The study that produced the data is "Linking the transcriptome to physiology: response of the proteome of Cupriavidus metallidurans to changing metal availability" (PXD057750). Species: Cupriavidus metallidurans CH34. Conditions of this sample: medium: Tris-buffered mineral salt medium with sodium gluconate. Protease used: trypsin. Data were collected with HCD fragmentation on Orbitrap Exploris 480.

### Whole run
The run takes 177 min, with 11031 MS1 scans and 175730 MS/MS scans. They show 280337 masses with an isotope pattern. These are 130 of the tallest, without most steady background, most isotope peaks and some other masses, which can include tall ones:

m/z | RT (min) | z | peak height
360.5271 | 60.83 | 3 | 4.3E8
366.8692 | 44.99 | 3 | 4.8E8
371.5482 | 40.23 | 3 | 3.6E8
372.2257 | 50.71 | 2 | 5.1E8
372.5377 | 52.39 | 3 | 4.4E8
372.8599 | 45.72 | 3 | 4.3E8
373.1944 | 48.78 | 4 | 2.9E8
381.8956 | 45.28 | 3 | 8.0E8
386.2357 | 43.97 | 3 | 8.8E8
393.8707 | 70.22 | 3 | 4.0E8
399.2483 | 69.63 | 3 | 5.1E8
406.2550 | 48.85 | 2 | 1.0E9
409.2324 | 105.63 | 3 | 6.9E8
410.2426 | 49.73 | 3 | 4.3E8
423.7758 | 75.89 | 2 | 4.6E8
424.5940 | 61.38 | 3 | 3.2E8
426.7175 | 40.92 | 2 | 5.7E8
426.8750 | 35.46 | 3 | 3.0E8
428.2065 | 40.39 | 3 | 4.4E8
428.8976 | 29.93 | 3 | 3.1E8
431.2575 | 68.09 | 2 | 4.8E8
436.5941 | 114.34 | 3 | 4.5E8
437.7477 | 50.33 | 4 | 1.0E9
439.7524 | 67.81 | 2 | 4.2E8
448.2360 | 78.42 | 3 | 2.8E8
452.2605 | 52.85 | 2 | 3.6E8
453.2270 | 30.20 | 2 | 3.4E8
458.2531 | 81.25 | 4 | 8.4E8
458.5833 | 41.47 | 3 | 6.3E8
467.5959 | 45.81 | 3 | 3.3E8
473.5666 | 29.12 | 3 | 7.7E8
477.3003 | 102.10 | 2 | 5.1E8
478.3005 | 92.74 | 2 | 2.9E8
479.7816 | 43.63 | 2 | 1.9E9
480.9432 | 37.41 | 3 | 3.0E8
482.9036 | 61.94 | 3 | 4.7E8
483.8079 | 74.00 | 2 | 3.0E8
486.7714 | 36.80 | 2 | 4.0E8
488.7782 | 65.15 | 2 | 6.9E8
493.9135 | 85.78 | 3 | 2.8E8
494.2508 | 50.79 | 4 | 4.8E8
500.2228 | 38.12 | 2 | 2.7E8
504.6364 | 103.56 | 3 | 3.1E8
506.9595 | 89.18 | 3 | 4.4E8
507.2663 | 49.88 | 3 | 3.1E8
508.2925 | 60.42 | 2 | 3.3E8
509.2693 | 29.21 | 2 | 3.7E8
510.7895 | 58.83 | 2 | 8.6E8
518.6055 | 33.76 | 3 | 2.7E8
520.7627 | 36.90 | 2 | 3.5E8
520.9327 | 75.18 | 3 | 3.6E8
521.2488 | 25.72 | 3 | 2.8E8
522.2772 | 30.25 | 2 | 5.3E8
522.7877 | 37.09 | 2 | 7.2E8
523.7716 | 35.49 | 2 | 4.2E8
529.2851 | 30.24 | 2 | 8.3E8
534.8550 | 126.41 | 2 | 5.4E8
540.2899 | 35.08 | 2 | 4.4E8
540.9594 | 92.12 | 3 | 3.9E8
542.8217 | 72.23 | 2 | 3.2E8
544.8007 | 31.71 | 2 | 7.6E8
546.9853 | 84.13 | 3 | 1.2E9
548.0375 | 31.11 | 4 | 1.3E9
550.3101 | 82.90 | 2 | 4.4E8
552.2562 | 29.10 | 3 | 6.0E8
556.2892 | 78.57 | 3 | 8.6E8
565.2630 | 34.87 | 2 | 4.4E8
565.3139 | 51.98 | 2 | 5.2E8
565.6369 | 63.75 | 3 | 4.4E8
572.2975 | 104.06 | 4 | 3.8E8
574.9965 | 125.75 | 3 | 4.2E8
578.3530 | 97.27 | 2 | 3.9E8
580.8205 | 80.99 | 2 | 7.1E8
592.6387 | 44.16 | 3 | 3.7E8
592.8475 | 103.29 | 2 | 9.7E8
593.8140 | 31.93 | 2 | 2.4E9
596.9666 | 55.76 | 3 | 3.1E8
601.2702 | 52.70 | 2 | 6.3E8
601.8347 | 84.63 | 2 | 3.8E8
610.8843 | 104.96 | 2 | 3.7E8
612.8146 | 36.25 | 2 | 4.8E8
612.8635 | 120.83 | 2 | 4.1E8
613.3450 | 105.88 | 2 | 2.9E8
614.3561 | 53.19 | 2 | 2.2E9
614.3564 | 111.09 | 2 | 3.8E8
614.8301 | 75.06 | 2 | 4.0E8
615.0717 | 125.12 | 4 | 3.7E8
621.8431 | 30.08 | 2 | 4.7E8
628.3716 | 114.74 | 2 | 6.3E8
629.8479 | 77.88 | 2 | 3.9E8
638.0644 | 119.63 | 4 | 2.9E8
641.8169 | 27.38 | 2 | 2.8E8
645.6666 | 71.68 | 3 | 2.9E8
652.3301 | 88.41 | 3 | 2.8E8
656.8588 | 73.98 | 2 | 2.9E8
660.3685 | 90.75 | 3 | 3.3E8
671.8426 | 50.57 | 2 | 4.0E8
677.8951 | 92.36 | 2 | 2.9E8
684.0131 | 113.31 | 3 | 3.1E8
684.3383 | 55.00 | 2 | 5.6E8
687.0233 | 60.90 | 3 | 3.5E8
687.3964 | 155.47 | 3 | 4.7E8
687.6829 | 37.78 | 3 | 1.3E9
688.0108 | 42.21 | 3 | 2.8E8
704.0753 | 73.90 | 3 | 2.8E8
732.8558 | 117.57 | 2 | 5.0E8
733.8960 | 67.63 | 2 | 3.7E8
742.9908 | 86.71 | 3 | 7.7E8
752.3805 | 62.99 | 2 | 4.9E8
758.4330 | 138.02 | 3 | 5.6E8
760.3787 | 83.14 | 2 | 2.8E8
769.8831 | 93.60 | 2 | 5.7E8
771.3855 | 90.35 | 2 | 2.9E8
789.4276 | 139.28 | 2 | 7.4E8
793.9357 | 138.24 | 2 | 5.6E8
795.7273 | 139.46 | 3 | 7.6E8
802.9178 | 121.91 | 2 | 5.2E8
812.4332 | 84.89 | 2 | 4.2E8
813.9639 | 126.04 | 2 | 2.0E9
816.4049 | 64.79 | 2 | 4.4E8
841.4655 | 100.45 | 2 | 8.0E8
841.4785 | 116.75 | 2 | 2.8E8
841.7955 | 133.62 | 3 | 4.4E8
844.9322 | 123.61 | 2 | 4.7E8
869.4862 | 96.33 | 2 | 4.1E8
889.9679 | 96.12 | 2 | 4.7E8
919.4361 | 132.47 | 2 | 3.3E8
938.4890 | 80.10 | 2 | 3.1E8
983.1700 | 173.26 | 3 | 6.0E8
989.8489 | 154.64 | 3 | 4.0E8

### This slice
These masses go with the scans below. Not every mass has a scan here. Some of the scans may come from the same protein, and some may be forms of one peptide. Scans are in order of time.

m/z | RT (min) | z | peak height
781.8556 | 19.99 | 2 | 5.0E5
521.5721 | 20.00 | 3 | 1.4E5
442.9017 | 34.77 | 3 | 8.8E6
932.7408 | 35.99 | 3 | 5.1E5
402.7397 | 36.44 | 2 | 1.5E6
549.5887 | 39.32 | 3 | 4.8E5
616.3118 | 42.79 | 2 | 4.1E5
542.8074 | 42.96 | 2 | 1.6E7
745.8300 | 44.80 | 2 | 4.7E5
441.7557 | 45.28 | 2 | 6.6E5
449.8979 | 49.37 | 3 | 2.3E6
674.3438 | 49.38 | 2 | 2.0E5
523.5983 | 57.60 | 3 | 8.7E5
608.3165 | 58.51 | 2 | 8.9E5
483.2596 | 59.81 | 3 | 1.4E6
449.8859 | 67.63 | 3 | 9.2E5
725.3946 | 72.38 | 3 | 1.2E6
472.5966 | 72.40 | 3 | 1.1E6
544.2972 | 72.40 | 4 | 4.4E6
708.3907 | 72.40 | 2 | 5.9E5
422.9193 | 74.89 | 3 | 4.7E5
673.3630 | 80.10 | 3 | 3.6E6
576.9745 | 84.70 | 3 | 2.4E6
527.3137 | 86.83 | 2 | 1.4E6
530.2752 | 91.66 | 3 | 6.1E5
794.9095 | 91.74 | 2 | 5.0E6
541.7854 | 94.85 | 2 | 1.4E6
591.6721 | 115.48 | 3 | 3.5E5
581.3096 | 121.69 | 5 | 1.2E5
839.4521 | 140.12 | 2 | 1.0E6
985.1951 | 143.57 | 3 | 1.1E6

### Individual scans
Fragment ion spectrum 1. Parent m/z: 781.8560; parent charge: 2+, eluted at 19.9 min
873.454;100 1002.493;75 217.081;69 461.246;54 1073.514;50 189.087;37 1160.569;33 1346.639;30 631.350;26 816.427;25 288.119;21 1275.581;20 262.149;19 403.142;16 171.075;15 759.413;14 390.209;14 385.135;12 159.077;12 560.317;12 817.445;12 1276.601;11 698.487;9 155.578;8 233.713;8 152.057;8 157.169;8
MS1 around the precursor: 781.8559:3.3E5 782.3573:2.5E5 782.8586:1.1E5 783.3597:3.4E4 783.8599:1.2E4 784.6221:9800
Putative peptide: SEADSAEGGQAVAQSR, 99%
Source protein: Poly(A) polymerase I (pcnB, Q1LJ89)
Peak identities: 873.45 is y9 | 1002.49 is y10 | 217.08 is b2 | 461.25 is y4 | 1073.51 is y11 | 189.09 is a2 | 1160.57 is y12 | 1346.64 is y14 | 631.35 is y6 | 816.43 is y8 | 288.12 is b3 | 1275.58 is y13 | 262.15 is y2 | 403.14 is b4 | 759.41 is y7 | 390.21 is y3 | 385.14 is b4-H2O | 159.08 is internal SA | 560.32 is y5

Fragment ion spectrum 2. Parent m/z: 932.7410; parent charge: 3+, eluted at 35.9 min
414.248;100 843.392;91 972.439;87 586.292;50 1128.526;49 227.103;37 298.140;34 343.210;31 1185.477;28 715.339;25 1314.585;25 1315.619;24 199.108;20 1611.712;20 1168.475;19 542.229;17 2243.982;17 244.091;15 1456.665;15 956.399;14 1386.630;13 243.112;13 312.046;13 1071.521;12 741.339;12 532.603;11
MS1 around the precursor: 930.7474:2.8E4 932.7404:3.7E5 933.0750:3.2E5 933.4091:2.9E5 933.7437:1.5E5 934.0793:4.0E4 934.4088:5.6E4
Putative peptide: GGQGGQGGQSGANEPEAGEGVEGAEGDAPAR, 90%
Source protein: Poly(A) polymerase I (pcnB, Q1LJ89)
Peak identities: 414.25 is y4 | 843.39 is y9 | 972.44 is y10 | 586.29 is y6 | 1128.53 is y12 | 227.10 is internal EP | 298.14 is internal PEA | 343.21 is y3 | 1185.48 is b14 | 715.34 is y7 | 1314.59 is y14 | 199.11 is internal EP-CO | 1611.71 is y17 | 1168.48 is b14-NH3 | 542.23 is b7 | 244.09 is internal NE | 243.11 is b3 | 1071.52 is y11

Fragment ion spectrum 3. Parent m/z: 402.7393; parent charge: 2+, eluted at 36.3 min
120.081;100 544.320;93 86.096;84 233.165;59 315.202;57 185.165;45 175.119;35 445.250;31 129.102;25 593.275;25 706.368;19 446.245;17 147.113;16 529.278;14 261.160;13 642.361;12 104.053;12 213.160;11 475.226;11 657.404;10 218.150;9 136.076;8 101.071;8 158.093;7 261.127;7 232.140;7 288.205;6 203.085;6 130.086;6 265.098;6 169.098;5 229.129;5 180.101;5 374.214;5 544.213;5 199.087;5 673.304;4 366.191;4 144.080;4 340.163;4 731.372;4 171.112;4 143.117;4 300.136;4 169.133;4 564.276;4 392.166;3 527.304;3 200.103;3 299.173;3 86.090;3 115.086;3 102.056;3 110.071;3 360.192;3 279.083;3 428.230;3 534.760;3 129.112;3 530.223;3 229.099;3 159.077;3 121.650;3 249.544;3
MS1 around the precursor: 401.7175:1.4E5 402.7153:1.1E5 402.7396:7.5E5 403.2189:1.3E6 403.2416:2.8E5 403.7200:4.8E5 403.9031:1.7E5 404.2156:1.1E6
Putative peptide: FIVAQAR, 90%
Source protein: Formyltransferase (Rmet_4591, Q1LEH3)
Peak identities: 120.08 is F immonium | 544.32 is y5 | 86.10 is L/I immonium | 233.17 is a2 | 175.12 is y1 | 445.25 is y4 | 261.16 is b2 | 657.40 is y6 | 101.07 is Q immonium | 158.09 is y1-NH3 | 229.13 is y2-NH3 | 374.21 is y3 | 171.11 is internal VA | 143.12 is internal VA-CO | 200.10 is internal AQ | 299.17 is internal VAQ | 129.11 is R immonium
Probably co-isolated: VLM(+15.99)MPAK/2 at m/z 403.22, with 147.11 is y1 | 213.16 is b2 | 218.15 is y2 | 315.20 is y3 | 360.19 is b3 | 446.25 is y4 | 593.28 is y5

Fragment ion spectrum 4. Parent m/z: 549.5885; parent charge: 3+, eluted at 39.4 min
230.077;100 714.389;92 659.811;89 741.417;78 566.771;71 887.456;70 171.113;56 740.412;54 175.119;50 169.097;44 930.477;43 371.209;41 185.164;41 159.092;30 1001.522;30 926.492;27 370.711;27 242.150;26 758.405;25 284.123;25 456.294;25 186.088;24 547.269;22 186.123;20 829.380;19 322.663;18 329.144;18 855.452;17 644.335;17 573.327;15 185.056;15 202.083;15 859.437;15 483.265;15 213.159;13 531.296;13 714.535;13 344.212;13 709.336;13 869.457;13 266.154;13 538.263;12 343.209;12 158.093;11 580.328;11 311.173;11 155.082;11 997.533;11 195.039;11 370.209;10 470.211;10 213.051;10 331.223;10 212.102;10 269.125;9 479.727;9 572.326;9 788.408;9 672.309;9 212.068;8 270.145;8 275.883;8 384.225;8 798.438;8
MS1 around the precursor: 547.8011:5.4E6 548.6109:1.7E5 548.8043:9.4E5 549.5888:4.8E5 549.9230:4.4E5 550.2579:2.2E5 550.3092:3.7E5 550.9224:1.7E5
Putative peptide: DNVWGTQAEDAERR, 99%
Source protein: Poly(A) polymerase I (pcnB, Q1LJ89)
Peak identities: 230.08 is b2 | 659.81 is y11^2+ | 566.77 is y10^2+ | 175.12 is y1 | 159.09 is W immonium | 829.38 is y7-NH3 | 329.14 is b3 | 202.08 is a2 | 531.30 is y4 | 709.34 is y12^2+ | 266.15 is y4^2+ | 538.26 is y9^2+ | 158.09 is y1-NH3 | 213.05 is b2-NH3 | 331.22 is y2 | 212.07 is b2-H2O

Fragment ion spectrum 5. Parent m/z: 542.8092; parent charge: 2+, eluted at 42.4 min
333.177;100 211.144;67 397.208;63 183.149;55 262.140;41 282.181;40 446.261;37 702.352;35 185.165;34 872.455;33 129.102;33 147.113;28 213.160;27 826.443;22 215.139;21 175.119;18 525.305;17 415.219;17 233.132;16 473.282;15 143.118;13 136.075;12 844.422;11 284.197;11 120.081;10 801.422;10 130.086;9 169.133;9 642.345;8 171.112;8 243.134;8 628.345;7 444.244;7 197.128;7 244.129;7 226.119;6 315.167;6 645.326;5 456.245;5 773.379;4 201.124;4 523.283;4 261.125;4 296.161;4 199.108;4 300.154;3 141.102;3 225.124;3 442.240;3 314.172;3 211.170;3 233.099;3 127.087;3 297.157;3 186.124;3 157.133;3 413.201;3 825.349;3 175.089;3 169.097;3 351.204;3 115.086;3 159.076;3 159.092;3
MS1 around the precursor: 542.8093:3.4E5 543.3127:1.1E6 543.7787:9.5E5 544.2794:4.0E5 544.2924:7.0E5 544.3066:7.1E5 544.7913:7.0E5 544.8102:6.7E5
Putative peptide: IVAVGGDGGAIR, 99%
Source protein: Formyltransferase (Rmet_4591, Q1LEH3)
Peak identities: 702.35 is y8 | 185.17 is a2 | 872.46 is y10 | 213.16 is b2 | 175.12 is y1 | 473.28 is y5 | 284.20 is b3 | 801.42 is y9 | 645.33 is y7
Probably co-isolated: ELAMTPPAEK/2 at m/z 543.78, with 147.11 is y1 | 243.13 is b2 | 314.17 is b3 | 444.24 is y4 | 642.35 is y6 | 844.42 is y8

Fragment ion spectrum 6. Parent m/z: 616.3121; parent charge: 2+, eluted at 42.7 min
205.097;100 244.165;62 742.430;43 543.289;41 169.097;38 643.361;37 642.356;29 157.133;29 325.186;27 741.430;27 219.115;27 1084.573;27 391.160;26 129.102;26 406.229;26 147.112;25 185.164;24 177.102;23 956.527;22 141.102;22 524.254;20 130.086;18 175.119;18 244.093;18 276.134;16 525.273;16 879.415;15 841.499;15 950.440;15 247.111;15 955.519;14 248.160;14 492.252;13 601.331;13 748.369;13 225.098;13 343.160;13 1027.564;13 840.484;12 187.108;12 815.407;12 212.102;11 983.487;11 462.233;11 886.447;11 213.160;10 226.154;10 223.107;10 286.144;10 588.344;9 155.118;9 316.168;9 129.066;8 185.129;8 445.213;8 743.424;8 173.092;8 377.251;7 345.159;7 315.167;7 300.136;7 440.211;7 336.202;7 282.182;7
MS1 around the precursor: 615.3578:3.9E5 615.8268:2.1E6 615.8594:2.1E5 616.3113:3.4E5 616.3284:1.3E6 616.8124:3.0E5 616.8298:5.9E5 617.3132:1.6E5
Putative peptide: ALPAMM(+15.99)AGQTPK, 98%
Source protein: Formyltransferase (Rmet_4591, Q1LEH3)
Peak identities: 244.17 is y2 | 157.13 is a2 | 129.10 is y1-H2O | 147.11 is y1 | 524.25 is y10^2+ | 130.09 is y1-NH3 | 879.42 is y8 | 950.44 is y9 | 492.25 is y10-CH4SO^2+ | 601.33 is y6 | 748.37 is y7 | 815.41 is y8-CH4SO | 886.45 is y9-CH4SO | 226.15 is y2-H2O | 185.13 is b2 | 440.21 is y8^2+ | 282.18 is b3

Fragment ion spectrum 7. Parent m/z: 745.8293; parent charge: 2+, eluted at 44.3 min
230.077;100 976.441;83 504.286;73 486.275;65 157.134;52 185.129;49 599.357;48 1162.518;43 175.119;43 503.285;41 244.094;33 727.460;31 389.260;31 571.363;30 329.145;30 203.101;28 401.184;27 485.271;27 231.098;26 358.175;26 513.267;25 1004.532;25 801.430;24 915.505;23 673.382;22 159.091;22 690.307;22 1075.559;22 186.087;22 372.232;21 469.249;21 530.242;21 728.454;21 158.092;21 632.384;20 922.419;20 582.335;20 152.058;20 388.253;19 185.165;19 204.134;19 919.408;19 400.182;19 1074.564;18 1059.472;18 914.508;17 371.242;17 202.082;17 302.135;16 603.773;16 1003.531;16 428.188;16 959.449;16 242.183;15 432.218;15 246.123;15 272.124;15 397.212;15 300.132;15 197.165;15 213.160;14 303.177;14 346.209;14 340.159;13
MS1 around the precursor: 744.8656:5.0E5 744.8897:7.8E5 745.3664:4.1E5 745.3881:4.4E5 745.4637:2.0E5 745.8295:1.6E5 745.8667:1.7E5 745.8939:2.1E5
Against scan 4, the neutral mass is about 156.10 Da lighter. The peaks in common include that scan's b2, b3 and y1.
Putative peptide: DNVWGTQAEDAER, 99%
Source protein: Poly(A) polymerase I (pcnB, Q1LJ89)
Peak identities: 230.08 is b2 | 976.44 is y9 | 1162.52 is y10 | 175.12 is y1 | 329.15 is b3 | 358.18 is y3-NH3 | 159.09 is W immonium | 690.31 is y6 | 158.09 is y1-NH3 | 919.41 is y8 | 202.08 is a2

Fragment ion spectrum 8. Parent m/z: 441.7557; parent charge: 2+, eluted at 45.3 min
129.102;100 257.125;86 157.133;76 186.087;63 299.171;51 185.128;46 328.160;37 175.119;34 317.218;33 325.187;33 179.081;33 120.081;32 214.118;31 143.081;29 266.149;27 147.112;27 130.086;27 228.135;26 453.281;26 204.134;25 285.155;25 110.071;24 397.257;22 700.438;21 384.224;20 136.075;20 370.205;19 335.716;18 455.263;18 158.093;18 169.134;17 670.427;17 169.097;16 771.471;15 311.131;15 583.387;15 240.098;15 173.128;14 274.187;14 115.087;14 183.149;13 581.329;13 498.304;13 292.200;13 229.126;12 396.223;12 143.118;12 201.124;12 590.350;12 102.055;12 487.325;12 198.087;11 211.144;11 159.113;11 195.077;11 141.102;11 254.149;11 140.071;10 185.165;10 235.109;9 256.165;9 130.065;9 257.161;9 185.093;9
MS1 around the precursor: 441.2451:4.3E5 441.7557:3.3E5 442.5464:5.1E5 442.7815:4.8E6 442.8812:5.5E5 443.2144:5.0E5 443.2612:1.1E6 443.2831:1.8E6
Putative peptide: unknown

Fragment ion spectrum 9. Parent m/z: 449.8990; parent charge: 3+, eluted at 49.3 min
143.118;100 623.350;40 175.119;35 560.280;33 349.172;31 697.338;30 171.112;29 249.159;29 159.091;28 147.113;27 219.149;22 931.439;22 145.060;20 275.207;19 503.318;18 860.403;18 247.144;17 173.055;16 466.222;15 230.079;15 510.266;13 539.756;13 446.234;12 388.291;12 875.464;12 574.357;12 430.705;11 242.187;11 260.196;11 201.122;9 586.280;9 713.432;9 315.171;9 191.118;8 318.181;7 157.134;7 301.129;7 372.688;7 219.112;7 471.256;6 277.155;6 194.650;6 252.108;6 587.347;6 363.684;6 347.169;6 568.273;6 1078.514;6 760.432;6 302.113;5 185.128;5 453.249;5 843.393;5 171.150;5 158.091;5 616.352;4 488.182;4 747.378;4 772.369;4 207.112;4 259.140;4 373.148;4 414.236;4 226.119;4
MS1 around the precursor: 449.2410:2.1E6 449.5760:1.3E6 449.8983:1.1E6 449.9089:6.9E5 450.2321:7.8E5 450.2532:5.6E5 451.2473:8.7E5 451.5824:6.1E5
Putative peptide: AVVFAYHNVGDR, 99%
Source protein: Formyltransferase (Rmet_4591, Q1LEH3)
Peak identities: 143.12 is a2 | 175.12 is y1 | 560.28 is y5 | 349.17 is y6^2+ | 697.34 is y6 | 171.11 is b2 | 219.15 is internal VF-CO | 931.44 is y8 | 145.06 is internal GD-CO | 860.40 is y7 | 247.14 is internal VF | 173.06 is internal GD | 466.22 is y8^2+ | 539.76 is y9^2+ | 446.23 is y4 | 430.71 is y7^2+ | 242.19 is a3 | 191.12 is internal FA-CO | 318.18 is internal VFA | 301.13 is internal YH | 219.11 is internal FA | 252.11 is internal HN | 347.17 is y3 | 1078.51 is y9 | 158.09 is y1-NH3

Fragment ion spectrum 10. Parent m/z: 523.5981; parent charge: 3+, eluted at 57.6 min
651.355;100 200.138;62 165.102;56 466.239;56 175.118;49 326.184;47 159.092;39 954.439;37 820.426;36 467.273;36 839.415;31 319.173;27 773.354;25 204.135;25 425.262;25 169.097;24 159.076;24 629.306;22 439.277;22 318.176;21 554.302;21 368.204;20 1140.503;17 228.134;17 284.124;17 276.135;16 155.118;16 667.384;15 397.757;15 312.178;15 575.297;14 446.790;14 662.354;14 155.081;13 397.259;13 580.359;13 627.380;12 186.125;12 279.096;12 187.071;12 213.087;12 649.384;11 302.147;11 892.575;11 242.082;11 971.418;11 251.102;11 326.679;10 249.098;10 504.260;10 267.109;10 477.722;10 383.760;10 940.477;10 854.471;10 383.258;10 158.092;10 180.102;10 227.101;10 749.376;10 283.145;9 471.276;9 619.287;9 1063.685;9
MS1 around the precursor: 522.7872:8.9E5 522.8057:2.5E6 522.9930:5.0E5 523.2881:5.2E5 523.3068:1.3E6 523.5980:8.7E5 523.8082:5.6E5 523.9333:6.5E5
Putative peptide: RPNVLSEGSYFSGR, 99%
Source protein: Formyltransferase (Rmet_4591, Q1LEH3)
Peak identities: 466.24 is y4 | 175.12 is y1 | 467.27 is b4 | 319.17 is y3 | 773.35 is y7 | 629.31 is y5 | 439.28 is a4 | 368.20 is b3 | 667.38 is b6 | 580.36 is b5 | 649.38 is b6-H2O | 302.15 is y3-NH3 | 971.42 is y9-H2O | 940.48 is b9 | 158.09 is y1-NH3

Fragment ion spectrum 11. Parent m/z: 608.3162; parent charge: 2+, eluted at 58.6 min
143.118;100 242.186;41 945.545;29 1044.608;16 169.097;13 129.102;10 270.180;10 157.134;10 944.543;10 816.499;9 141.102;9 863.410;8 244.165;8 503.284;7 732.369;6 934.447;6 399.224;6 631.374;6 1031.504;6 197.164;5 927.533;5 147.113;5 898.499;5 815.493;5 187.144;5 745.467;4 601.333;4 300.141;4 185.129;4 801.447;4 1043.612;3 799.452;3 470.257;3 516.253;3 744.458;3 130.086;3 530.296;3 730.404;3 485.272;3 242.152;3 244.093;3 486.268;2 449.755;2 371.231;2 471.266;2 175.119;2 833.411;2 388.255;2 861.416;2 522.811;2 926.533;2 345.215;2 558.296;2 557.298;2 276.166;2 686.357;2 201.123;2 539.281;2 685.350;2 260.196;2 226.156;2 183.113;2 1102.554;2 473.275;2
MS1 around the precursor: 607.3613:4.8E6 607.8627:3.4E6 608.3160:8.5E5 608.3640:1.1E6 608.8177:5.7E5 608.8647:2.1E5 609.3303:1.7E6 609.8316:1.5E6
Compared with scan 6, the neutral mass is about 15.99 Da lighter. Recurring here: scan 6's b2, y1, y2 and y6. Moved by the same mass, divided by the ion's charge: that scan's y7 to 732.37, y8 to 863.41, y9 to 934.45, y10^2+ to 516.25.
Putative peptide: ALPAMMAGQTPK, 99%
Source protein: Formyltransferase (Rmet_4591, Q1LEH3)
Peak identities: 129.10 is y1-H2O | 157.13 is a2 | 863.41 is y8 | 244.17 is y2 | 732.37 is y7 | 934.45 is y9 | 1031.50 is y10 | 147.11 is y1 | 601.33 is y6 | 185.13 is b2 | 516.25 is y10^2+ | 130.09 is y1-NH3 | 530.30 is y5 | 345.22 is y3 | 226.16 is y2-H2O | 473.28 is y4

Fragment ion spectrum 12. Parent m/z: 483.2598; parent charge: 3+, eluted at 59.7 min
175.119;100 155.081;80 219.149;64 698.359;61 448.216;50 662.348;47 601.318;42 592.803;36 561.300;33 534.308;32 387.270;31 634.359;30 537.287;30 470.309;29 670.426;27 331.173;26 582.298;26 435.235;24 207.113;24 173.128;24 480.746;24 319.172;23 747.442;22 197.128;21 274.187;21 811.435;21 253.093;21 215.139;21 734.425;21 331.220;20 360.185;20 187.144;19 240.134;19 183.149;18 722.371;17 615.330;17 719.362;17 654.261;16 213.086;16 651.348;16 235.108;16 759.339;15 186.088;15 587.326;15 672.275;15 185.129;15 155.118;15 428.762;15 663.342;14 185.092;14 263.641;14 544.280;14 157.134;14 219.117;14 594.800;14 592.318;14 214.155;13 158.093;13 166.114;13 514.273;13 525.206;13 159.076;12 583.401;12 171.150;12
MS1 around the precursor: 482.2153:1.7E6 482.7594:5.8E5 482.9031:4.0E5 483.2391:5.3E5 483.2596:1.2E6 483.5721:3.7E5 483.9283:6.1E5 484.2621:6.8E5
Putative peptide: FVQLALDNTDRR, 99%
Source protein: Poly(A) polymerase I (pcnB, Q1LJ89)
Peak identities: 175.12 is y1 | 219.15 is a2 | 601.32 is y10^2+ | 592.80 is y10-NH3^2+ | 537.29 is y9^2+ | 331.17 is y5^2+ | 480.75 is y8^2+ | 331.22 is y2 | 759.34 is y6-NH3 | 592.32 is y10-H2O^2+ | 158.09 is y1-NH3 | 166.11 is y2^2+
Probably co-isolated: DHGQSFLTLESGR/3 at m/z 482.90, with 253.09 is b2 | 319.17 is y3 | 448.22 is y4 | 525.21 is b5 | 561.30 is y5 | 662.35 is y6 | 672.28 is b6

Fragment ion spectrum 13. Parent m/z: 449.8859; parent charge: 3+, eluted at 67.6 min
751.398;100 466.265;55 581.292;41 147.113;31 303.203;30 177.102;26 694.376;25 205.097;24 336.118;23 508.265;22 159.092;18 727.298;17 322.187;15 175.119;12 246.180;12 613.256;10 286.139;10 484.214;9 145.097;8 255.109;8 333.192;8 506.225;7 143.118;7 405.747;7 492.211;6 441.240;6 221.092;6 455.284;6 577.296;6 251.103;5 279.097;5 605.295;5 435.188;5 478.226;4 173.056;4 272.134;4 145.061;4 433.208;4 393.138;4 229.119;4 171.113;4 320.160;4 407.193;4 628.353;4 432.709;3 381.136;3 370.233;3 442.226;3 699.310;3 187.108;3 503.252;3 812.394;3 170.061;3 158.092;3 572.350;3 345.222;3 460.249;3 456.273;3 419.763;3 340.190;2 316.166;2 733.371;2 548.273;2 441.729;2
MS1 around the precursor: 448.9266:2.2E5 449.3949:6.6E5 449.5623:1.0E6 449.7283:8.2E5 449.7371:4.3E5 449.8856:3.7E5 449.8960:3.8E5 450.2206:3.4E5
Putative peptide: DRPDENIWFR, 99%
Source protein: Formyltransferase (Rmet_4591, Q1LEH3)
Peak identities: 508.27 is y3 | 159.09 is W immonium | 727.30 is b6 | 322.19 is y2 | 175.12 is y1 | 613.26 is b5 | 484.21 is b4 | 255.11 is b2-NH3 | 272.13 is b2 | 158.09 is y1-NH3

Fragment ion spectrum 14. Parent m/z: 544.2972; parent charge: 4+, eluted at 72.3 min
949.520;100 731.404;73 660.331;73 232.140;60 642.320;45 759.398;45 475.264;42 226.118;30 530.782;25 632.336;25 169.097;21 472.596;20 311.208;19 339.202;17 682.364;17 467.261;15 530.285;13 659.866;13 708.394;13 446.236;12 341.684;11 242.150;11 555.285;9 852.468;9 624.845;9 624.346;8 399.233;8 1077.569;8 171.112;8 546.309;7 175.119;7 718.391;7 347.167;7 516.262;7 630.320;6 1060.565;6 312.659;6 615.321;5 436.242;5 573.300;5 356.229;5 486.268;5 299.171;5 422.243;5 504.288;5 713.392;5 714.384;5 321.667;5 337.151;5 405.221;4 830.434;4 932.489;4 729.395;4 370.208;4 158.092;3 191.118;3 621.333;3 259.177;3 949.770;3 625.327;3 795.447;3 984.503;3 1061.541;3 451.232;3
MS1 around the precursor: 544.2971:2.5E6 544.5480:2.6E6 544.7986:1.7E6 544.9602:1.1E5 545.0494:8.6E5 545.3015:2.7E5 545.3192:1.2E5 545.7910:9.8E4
Putative peptide: RLESSSVPAGLQPGLHVVDGR, 99%
Source protein: Formyltransferase (Rmet_4591, Q1LEH3)
Peak identities: 949.52 is y9 | 731.40 is a7 | 660.33 is b6 | 232.14 is y2 | 642.32 is b6-H2O | 759.40 is b7 | 475.26 is y9^2+ | 226.12 is internal QP | 530.78 is y10-NH3^2+ | 632.34 is a6 | 169.10 is internal PA | 472.60 is y14^3+ | 339.20 is internal LQP | 682.36 is y6 | 467.26 is internal PAGLQ | 530.29 is y10-H2O^2+ | 659.87 is y13^2+ | 708.39 is y14^2+ | 446.24 is y4 | 341.68 is y6^2+ | 242.15 is internal LQ | 555.29 is b5-H2O | 852.47 is y8 | 624.85 is y12^2+ 13C | 624.35 is y12^2+ | 399.23 is b3 | 1077.57 is y10 | 171.11 is internal GL | 175.12 is y1 | 347.17 is y3 | 573.30 is b5 | 486.27 is b4 | 299.17 is internal GLQ | 321.67 is b6-H2O^2+ | 405.22 is internal PGLH | 932.49 is y9-NH3 | 370.21 is internal AGLQ | 158.09 is y1-NH3 | 191.12 is b3-H2O^2+ | 795.45 is y7 | 984.50 is b10 | 451.23 is internal HVVD

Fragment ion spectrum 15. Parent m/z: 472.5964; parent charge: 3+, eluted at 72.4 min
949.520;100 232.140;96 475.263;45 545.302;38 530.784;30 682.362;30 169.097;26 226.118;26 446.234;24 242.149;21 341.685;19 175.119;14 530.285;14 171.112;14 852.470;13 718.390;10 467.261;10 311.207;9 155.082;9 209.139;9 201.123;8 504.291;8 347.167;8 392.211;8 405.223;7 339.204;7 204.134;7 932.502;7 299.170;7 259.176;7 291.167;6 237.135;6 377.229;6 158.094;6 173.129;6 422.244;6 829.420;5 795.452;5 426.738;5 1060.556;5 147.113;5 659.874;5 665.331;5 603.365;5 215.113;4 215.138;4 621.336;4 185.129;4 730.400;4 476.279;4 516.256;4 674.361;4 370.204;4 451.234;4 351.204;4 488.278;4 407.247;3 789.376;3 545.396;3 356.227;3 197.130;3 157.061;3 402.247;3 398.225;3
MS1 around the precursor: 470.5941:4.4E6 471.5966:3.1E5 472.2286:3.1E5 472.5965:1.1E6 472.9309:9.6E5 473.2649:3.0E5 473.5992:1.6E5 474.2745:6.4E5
Against scan 14, the neutral mass is about 758.39 Da lighter. The two peak together, so the shorter may have broken off the longer in the ion source. Recurring here: that scan's y3, y4, y6, y6^2+, y7, y8, y9 and y9^2+.
Putative peptide: PAGLQPGLHVVDGR, 99%
Source protein: Formyltransferase (Rmet_4591, Q1LEH3)
Peak identities: 949.52 is y9 | 232.14 is y2 | 475.26 is y9^2+ | 545.30 is y5 | 530.78 is y10-NH3^2+ | 682.36 is y6 | 169.10 is b2 | 226.12 is b3 | 446.23 is y4 | 242.15 is internal LQ | 341.69 is y6^2+ | 175.12 is y1 | 530.29 is y10-H2O^2+ | 171.11 is internal GL | 852.47 is y8 | 467.26 is b5 | 311.21 is a4 | 155.08 is internal PG | 209.14 is internal HV-CO | 504.29 is internal PGLHV | 347.17 is y3 | 405.22 is internal PGLH | 339.20 is b4 | 932.50 is y9-NH3 | 299.17 is internal GLQ | 237.14 is internal HV | 158.09 is y1-NH3 | 795.45 is y7 | 426.74 is y8^2+ | 1060.56 is y10-NH3 | 665.33 is y6-NH3 | 603.37 is internal PGLHVV | 215.11 is y2-NH3 | 621.34 is b7 | 398.23 is y7^2+

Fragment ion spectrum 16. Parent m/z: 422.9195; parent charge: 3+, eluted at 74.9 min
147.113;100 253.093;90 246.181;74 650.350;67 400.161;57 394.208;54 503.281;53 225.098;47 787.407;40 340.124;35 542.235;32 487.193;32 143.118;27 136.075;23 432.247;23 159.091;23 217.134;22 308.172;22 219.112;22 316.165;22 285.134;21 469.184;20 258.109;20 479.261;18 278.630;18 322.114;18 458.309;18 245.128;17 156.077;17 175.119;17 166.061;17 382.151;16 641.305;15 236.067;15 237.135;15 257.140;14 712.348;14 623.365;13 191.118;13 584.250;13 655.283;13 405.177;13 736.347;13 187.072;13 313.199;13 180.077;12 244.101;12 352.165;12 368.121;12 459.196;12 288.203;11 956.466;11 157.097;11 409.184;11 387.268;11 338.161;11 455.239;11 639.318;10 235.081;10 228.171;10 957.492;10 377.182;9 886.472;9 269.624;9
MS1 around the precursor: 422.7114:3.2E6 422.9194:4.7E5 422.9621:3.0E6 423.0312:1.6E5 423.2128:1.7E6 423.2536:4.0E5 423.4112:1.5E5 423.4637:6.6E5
Putative peptide: GRVPVNWAVLR, 80%; or something unlisted, 20%
Source protein: Formyltransferase (Rmet_4591, Q1LEH3), if the peptide is right
Peak identities: 159.09 is W immonium | 458.31 is y4 | 175.12 is y1 | 623.37 is b6 | 313.20 is b3 | 288.20 is y2 | 387.27 is y3

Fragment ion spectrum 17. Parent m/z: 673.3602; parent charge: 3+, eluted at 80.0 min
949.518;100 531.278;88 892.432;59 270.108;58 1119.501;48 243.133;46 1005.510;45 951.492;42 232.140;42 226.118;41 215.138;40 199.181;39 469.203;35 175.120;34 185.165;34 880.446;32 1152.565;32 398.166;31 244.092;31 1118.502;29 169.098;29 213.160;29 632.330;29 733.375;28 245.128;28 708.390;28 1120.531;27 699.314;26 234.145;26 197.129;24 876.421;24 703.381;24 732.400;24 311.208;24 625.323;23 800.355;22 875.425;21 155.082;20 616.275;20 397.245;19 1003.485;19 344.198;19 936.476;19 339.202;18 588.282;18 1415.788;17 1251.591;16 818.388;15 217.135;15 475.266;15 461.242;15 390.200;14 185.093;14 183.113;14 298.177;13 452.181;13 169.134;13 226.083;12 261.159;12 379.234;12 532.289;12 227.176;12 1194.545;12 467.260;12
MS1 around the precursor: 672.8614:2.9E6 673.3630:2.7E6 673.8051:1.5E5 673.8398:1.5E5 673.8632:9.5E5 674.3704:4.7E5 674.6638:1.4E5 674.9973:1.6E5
Compared with scan 14, the neutral mass is about 156.10 Da lighter. Shared peaks include that scan's y1, y2, y9, y9^2+ and y14^2+. Moved by the same mass: scan 14's b3 to 243.13 (b2 here).
Putative peptide: LESSSVPAGLQPGLHVVDGR, 90%
Source protein: Formyltransferase (Rmet_4591, Q1LEH3)
Peak identities: 949.52 is y9 | 243.13 is b2 | 232.14 is y2 | 215.14 is a2 | 175.12 is y1 | 708.39 is y14^2+ | 1415.79 is y14 | 475.27 is y9^2+

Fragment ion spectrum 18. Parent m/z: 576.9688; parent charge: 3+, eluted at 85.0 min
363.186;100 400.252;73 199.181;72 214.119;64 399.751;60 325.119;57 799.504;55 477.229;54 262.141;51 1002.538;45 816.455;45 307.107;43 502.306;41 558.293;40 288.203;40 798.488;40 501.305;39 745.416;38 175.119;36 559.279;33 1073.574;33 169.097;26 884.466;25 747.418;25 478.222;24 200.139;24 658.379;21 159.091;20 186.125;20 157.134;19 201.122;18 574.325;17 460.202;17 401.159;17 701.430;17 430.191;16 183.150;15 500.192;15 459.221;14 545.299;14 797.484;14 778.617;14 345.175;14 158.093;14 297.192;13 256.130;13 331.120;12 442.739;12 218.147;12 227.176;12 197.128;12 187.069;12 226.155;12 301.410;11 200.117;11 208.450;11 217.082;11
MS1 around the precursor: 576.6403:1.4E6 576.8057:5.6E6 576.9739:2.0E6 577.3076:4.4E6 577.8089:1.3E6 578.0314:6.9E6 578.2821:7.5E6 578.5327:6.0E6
Putative peptide: LLM(+15.99)SGHAWASLQELR isolated at M+1, 95%
Source protein: Poly(A) polymerase I (pcnB, Q1LJ89)
Peak identities: 199.18 is a2 | 1002.54 is y8 | 816.46 is y7 | 288.20 is y2 | 745.42 is y6 | 175.12 is y1 | 1073.57 is y9 | 658.38 is y5 | 159.09 is W immonium | 545.30 is y4 | 158.09 is y1-NH3 | 227.18 is b2

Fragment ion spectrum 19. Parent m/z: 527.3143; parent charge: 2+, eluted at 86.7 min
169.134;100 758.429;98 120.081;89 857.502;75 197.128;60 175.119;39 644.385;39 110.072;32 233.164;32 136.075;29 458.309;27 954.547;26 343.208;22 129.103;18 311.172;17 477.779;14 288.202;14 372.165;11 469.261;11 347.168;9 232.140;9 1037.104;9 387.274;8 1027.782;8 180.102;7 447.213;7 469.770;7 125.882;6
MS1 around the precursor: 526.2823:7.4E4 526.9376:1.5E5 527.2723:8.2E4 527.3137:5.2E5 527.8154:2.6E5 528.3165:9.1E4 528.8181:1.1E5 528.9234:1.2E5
Putative peptide: VPVNWAVLR, 99%
Source protein: Formyltransferase (Rmet_4591, Q1LEH3)
Peak identities: 169.13 is a2 | 758.43 is y6 | 857.50 is y7 | 197.13 is b2 | 175.12 is y1 | 644.39 is y5 | 458.31 is y4 | 954.55 is y8 | 311.17 is internal PVN | 477.78 is y8^2+ | 288.20 is y2 | 372.17 is internal NWA | 469.26 is y8-NH3^2+ | 387.27 is y3

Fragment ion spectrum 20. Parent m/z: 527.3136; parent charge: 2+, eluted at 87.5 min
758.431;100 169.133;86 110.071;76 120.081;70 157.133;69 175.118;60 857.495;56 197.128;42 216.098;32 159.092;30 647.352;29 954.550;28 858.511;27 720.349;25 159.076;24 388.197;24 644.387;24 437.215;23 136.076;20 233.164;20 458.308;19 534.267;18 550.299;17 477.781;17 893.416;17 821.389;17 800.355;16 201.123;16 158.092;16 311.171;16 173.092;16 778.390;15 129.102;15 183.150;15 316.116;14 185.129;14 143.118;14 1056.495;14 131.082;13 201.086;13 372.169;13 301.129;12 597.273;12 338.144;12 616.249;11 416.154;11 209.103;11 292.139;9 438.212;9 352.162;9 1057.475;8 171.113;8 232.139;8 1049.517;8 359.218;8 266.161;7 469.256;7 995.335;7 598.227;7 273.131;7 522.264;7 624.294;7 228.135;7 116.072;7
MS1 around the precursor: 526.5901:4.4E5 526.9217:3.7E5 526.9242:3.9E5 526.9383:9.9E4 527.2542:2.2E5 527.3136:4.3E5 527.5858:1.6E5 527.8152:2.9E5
The same precursor as scan 19. The peaks in common include scan 19's b2, y1, y4, y5, y6, y7, y8 and y8^2+.
Putative peptide: VPVNWAVLR, 99%
Source protein: Formyltransferase (Rmet_4591, Q1LEH3)
Peak identities: 758.43 is y6 | 169.13 is a2 | 175.12 is y1 | 857.50 is y7 | 197.13 is b2 | 159.09 is W immonium | 954.55 is y8 | 644.39 is y5 | 458.31 is y4 | 477.78 is y8^2+ | 158.09 is y1-NH3 | 311.17 is internal PVN | 372.17 is internal NWA

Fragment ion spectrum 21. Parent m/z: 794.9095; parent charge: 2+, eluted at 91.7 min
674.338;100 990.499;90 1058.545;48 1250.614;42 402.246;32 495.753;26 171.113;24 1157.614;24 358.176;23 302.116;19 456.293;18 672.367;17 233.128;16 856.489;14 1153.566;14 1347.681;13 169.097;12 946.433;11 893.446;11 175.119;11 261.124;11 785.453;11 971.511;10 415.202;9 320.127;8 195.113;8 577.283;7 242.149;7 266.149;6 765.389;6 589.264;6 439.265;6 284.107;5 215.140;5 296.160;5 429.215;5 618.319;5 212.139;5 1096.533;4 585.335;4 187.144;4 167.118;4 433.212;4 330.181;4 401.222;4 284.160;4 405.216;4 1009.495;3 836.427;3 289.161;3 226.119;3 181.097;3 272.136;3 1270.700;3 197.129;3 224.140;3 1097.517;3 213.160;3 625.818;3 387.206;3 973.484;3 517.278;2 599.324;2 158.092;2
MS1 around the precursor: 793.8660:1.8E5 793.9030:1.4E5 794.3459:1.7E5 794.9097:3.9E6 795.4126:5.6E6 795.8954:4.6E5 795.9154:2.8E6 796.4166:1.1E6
Putative peptide: AVAPPYPGAFTDIGGR, 99%
Source protein: Formyltransferase (Rmet_4591, Q1LEH3)
Peak identities: 674.34 is y13^2+ | 990.50 is y10 | 1250.61 is y12 | 402.25 is y4 | 495.75 is y10^2+ | 171.11 is b2 | 358.18 is internal PPY | 233.13 is internal PY-CO | 1153.57 is y11 | 1347.68 is y13 | 169.10 is internal AP | 893.45 is y9 | 175.12 is y1 | 261.12 is internal PY | 195.11 is internal PP | 577.28 is y11^2+ | 242.15 is b3 | 266.15 is internal APP | 765.39 is y7 | 589.26 is internal PGAFTD | 429.22 is internal APPY | 618.32 is y6 | 167.12 is internal PP-CO | 836.43 is y8 | 289.16 is y3 | 226.12 is internal PGA | 272.14 is y3-NH3 | 224.14 is b3-H2O | 625.82 is y12^2+ | 517.28 is y5 | 599.32 is b6 | 158.09 is y1-NH3

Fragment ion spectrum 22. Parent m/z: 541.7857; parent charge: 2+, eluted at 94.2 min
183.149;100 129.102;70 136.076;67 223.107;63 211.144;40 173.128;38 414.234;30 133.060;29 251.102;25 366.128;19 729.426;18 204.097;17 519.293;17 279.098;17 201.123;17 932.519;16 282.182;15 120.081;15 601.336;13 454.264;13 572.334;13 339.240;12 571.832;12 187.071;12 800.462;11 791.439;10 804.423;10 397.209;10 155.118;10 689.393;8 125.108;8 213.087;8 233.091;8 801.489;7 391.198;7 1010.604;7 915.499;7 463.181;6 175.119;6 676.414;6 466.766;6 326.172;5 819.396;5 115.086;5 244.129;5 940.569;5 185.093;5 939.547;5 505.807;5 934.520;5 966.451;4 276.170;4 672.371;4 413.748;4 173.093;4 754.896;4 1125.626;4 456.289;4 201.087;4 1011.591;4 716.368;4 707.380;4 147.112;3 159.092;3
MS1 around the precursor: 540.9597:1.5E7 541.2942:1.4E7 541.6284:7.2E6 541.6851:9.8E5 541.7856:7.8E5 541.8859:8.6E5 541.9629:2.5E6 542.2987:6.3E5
Putative peptide: AGYDFLQLR, 50%; or something unlisted, 50%
Source protein: Poly(A) polymerase I (pcnB, Q1LJ89), if the peptide is right
Peak identities: 136.08 is Y immonium | 120.08 is F immonium | 791.44 is y6 | 175.12 is y1 | 676.41 is y5

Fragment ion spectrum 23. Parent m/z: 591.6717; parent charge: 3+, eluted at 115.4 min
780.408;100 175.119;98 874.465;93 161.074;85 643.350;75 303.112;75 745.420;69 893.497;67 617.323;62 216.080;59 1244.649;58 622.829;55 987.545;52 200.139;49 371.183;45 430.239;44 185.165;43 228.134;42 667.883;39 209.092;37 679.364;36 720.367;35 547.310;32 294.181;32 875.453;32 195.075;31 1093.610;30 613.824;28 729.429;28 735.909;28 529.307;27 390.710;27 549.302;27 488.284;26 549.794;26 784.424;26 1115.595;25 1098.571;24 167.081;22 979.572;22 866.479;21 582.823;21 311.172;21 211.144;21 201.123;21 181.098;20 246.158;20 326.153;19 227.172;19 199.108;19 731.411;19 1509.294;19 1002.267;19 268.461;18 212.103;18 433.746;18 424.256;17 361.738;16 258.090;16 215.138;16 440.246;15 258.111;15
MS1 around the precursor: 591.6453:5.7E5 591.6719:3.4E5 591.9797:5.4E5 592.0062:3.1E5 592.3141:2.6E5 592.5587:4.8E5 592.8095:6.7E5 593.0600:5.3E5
Putative peptide: EPIVGLASLIHNVPSAR, 99%
Source protein: Poly(A) polymerase I (pcnB, Q1LJ89)
Peak identities: 780.41 is y7 | 175.12 is y1 | 643.35 is y6 | 893.50 is y8 | 430.24 is y4 | 667.88 is y13^2+ | 209.09 is b2-H2O | 547.31 is y10^2+ | 1093.61 is y10 | 529.31 is y5 | 390.71 is y7^2+ | 582.82 is y11^2+ | 311.17 is internal NVP | 246.16 is y2 | 199.11 is a2

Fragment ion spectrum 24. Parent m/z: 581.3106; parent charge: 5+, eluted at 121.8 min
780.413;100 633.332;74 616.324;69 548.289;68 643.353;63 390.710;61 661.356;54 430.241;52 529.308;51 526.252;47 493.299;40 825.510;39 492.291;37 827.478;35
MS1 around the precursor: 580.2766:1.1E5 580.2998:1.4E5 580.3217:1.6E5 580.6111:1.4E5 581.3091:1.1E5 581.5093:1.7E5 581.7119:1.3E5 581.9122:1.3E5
Compared with scan 23, the neutral mass is about 1129.52 Da heavier. Recurring here: scan 23's y4, y5, y6, y7 and y7^2+.
Putative peptide: TGFSIDDHTREPIVGLASLIHNVPSAR, 60%; or something unlisted, 40%
Source protein: Poly(A) polymerase I (pcnB, Q1LJ89), if the peptide is right
Peak identities: 780.41 is y7 | 643.35 is y6 | 390.71 is y7^2+ | 430.24 is y4 | 529.31 is y5

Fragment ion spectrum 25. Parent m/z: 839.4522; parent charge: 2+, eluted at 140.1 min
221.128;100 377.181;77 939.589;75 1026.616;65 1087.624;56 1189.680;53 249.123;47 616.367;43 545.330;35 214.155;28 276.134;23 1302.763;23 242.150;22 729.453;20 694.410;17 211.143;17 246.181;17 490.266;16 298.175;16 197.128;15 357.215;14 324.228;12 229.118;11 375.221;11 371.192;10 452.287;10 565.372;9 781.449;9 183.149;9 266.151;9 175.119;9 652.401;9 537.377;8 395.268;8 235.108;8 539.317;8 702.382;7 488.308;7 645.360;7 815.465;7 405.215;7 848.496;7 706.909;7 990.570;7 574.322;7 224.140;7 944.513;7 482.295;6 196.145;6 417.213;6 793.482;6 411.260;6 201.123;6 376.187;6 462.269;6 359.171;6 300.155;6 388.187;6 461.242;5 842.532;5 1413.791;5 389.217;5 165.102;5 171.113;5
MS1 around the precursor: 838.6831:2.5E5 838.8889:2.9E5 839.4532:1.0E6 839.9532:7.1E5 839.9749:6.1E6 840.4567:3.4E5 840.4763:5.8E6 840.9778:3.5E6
Putative peptide: IDFSQPAAAVYNLIR, 90%
Source protein: Formyltransferase (Rmet_4591, Q1LEH3)
Peak identities: 1087.62 is y10 | 229.12 is b2 | 175.12 is y1 | 848.50 is y7 | 990.57 is y9 | 201.12 is a2 | 376.19 is b3
Probably co-isolated: TFQLYSPLIAGIEVK/2 at m/z 839.98, with 246.18 is y2 | 249.12 is b2 | 375.22 is y3 | 377.18 is b3 | 488.31 is y4 | 490.27 is b4 | 545.33 is y5 | 616.37 is y6 | 729.45 is y7 | 842.53 is y8 | 939.59 is y9 | 1026.62 is y10 | 1189.68 is y11 | 1302.76 is y12

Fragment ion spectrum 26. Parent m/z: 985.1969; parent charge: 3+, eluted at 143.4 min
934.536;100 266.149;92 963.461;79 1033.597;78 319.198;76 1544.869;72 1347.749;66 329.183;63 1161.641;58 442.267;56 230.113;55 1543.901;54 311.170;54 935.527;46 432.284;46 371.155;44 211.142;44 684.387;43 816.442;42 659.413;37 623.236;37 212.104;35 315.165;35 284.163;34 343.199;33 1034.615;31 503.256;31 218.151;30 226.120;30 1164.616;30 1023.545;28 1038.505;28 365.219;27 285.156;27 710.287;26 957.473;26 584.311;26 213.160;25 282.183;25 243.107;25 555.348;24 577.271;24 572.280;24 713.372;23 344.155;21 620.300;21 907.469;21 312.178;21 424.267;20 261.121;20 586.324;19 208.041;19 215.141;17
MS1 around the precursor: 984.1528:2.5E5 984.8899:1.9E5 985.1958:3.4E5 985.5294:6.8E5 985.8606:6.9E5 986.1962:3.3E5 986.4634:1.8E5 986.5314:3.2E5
Putative peptide: VTQLLEGPNADNASPVSVQVFQNIITAK, 99%
Source protein: Formyltransferase (Rmet_4591, Q1LEH3)
Peak identities: 934.54 is y8 | 266.15 is internal SPV-H2O | 1033.60 is y9 | 319.20 is y3 | 1347.75 is y12 | 329.18 is b3 | 1161.64 is y10 | 442.27 is b4 | 1543.90 is y14 | 311.17 is b3-H2O | 432.28 is y4 | 684.39 is b6 | 659.41 is y6 | 315.17 is internal SVQ | 284.16 is internal SPV | 343.20 is internal TQL | 218.15 is y2 | 1023.55 is b10 | 555.35 is b5

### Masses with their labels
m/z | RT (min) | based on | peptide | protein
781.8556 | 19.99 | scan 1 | SEADSAEGGQAVAQSR | pcnB
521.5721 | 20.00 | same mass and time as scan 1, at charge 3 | SEADSAEGGQAVAQSR | pcnB
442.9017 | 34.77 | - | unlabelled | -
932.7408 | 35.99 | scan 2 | GGQGGQGGQSGANEPEAGEGVEGAEGDAPAR | pcnB
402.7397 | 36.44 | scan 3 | FIVAQAR | Formyltransferase (Q1LEH3)
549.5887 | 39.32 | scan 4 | DNVWGTQAEDAERR | pcnB
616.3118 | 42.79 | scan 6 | ALPAMM(+15.99)AGQTPK | Formyltransferase (Q1LEH3)
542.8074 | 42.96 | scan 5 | IVAVGGDGGAIR | Formyltransferase (Q1LEH3)
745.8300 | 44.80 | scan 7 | DNVWGTQAEDAER | pcnB
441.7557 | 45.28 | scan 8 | unlabelled | -
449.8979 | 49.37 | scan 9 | AVVFAYHNVGDR | Formyltransferase (Q1LEH3)
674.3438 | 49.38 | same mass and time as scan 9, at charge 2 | AVVFAYHNVGDR | Formyltransferase (Q1LEH3)
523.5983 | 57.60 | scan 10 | RPNVLSEGSYFSGR | Formyltransferase (Q1LEH3)
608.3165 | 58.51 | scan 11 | ALPAMMAGQTPK | Formyltransferase (Q1LEH3)
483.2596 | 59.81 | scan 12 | FVQLALDNTDRR | pcnB
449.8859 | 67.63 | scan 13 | DRPDENIWFR | Formyltransferase (Q1LEH3)
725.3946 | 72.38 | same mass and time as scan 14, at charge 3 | RLESSSVPAGLQPGLHVVDGR | Formyltransferase (Q1LEH3)
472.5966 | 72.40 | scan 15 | PAGLQPGLHVVDGR | Formyltransferase (Q1LEH3)
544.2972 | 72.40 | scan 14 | RLESSSVPAGLQPGLHVVDGR | Formyltransferase (Q1LEH3)
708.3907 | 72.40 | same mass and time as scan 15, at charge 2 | PAGLQPGLHVVDGR | Formyltransferase (Q1LEH3)
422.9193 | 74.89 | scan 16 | GRVPVNWAVLR (uncertain) | Formyltransferase (Q1LEH3), if the peptide is right
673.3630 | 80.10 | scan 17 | LESSSVPAGLQPGLHVVDGR | Formyltransferase (Q1LEH3)
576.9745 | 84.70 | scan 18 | LLM(+15.99)SGHAWASLQELR isolated at M+1 | pcnB
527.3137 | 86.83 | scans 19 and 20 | VPVNWAVLR | Formyltransferase (Q1LEH3)
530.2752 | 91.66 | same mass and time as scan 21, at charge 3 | AVAPPYPGAFTDIGGR | Formyltransferase (Q1LEH3)
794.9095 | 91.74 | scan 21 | AVAPPYPGAFTDIGGR | Formyltransferase (Q1LEH3)
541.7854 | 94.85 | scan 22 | AGYDFLQLR (uncertain) | pcnB, if the peptide is right
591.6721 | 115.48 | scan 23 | EPIVGLASLIHNVPSAR | pcnB
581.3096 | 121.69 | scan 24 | TGFSIDDHTREPIVGLASLIHNVPSAR (uncertain) | pcnB, if the peptide is right
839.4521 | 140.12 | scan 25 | IDFSQPAAAVYNLIR | Formyltransferase (Q1LEH3)
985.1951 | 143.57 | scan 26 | VTQLLEGPNADNASPVSVQVFQNIITAK | Formyltransferase (Q1LEH3)

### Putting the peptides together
- Scans 1, 2, 4, 7, 12, 18 and 23: 7 peptides of Poly(A) polymerase I (pcnB, Q1LJ89). These scans cover residues 163-176, 244-260, 268-282, 306-317, 460-490 and 508-523 of its 529 residues. Scans 22 and 24 may belong here too.
- Scans 3, 5, 6, 9, 10, 11, 13, 14, 15, 17, 19, 20, 21, 25 and 26: 13 peptides of Formyltransferase (Rmet_4591, Q1LEH3). These scans cover residues 3-14, 34-43, 115-123, 176-201, 208-238 and 240-307 of its 308 residues. Scan 16 may belong here too.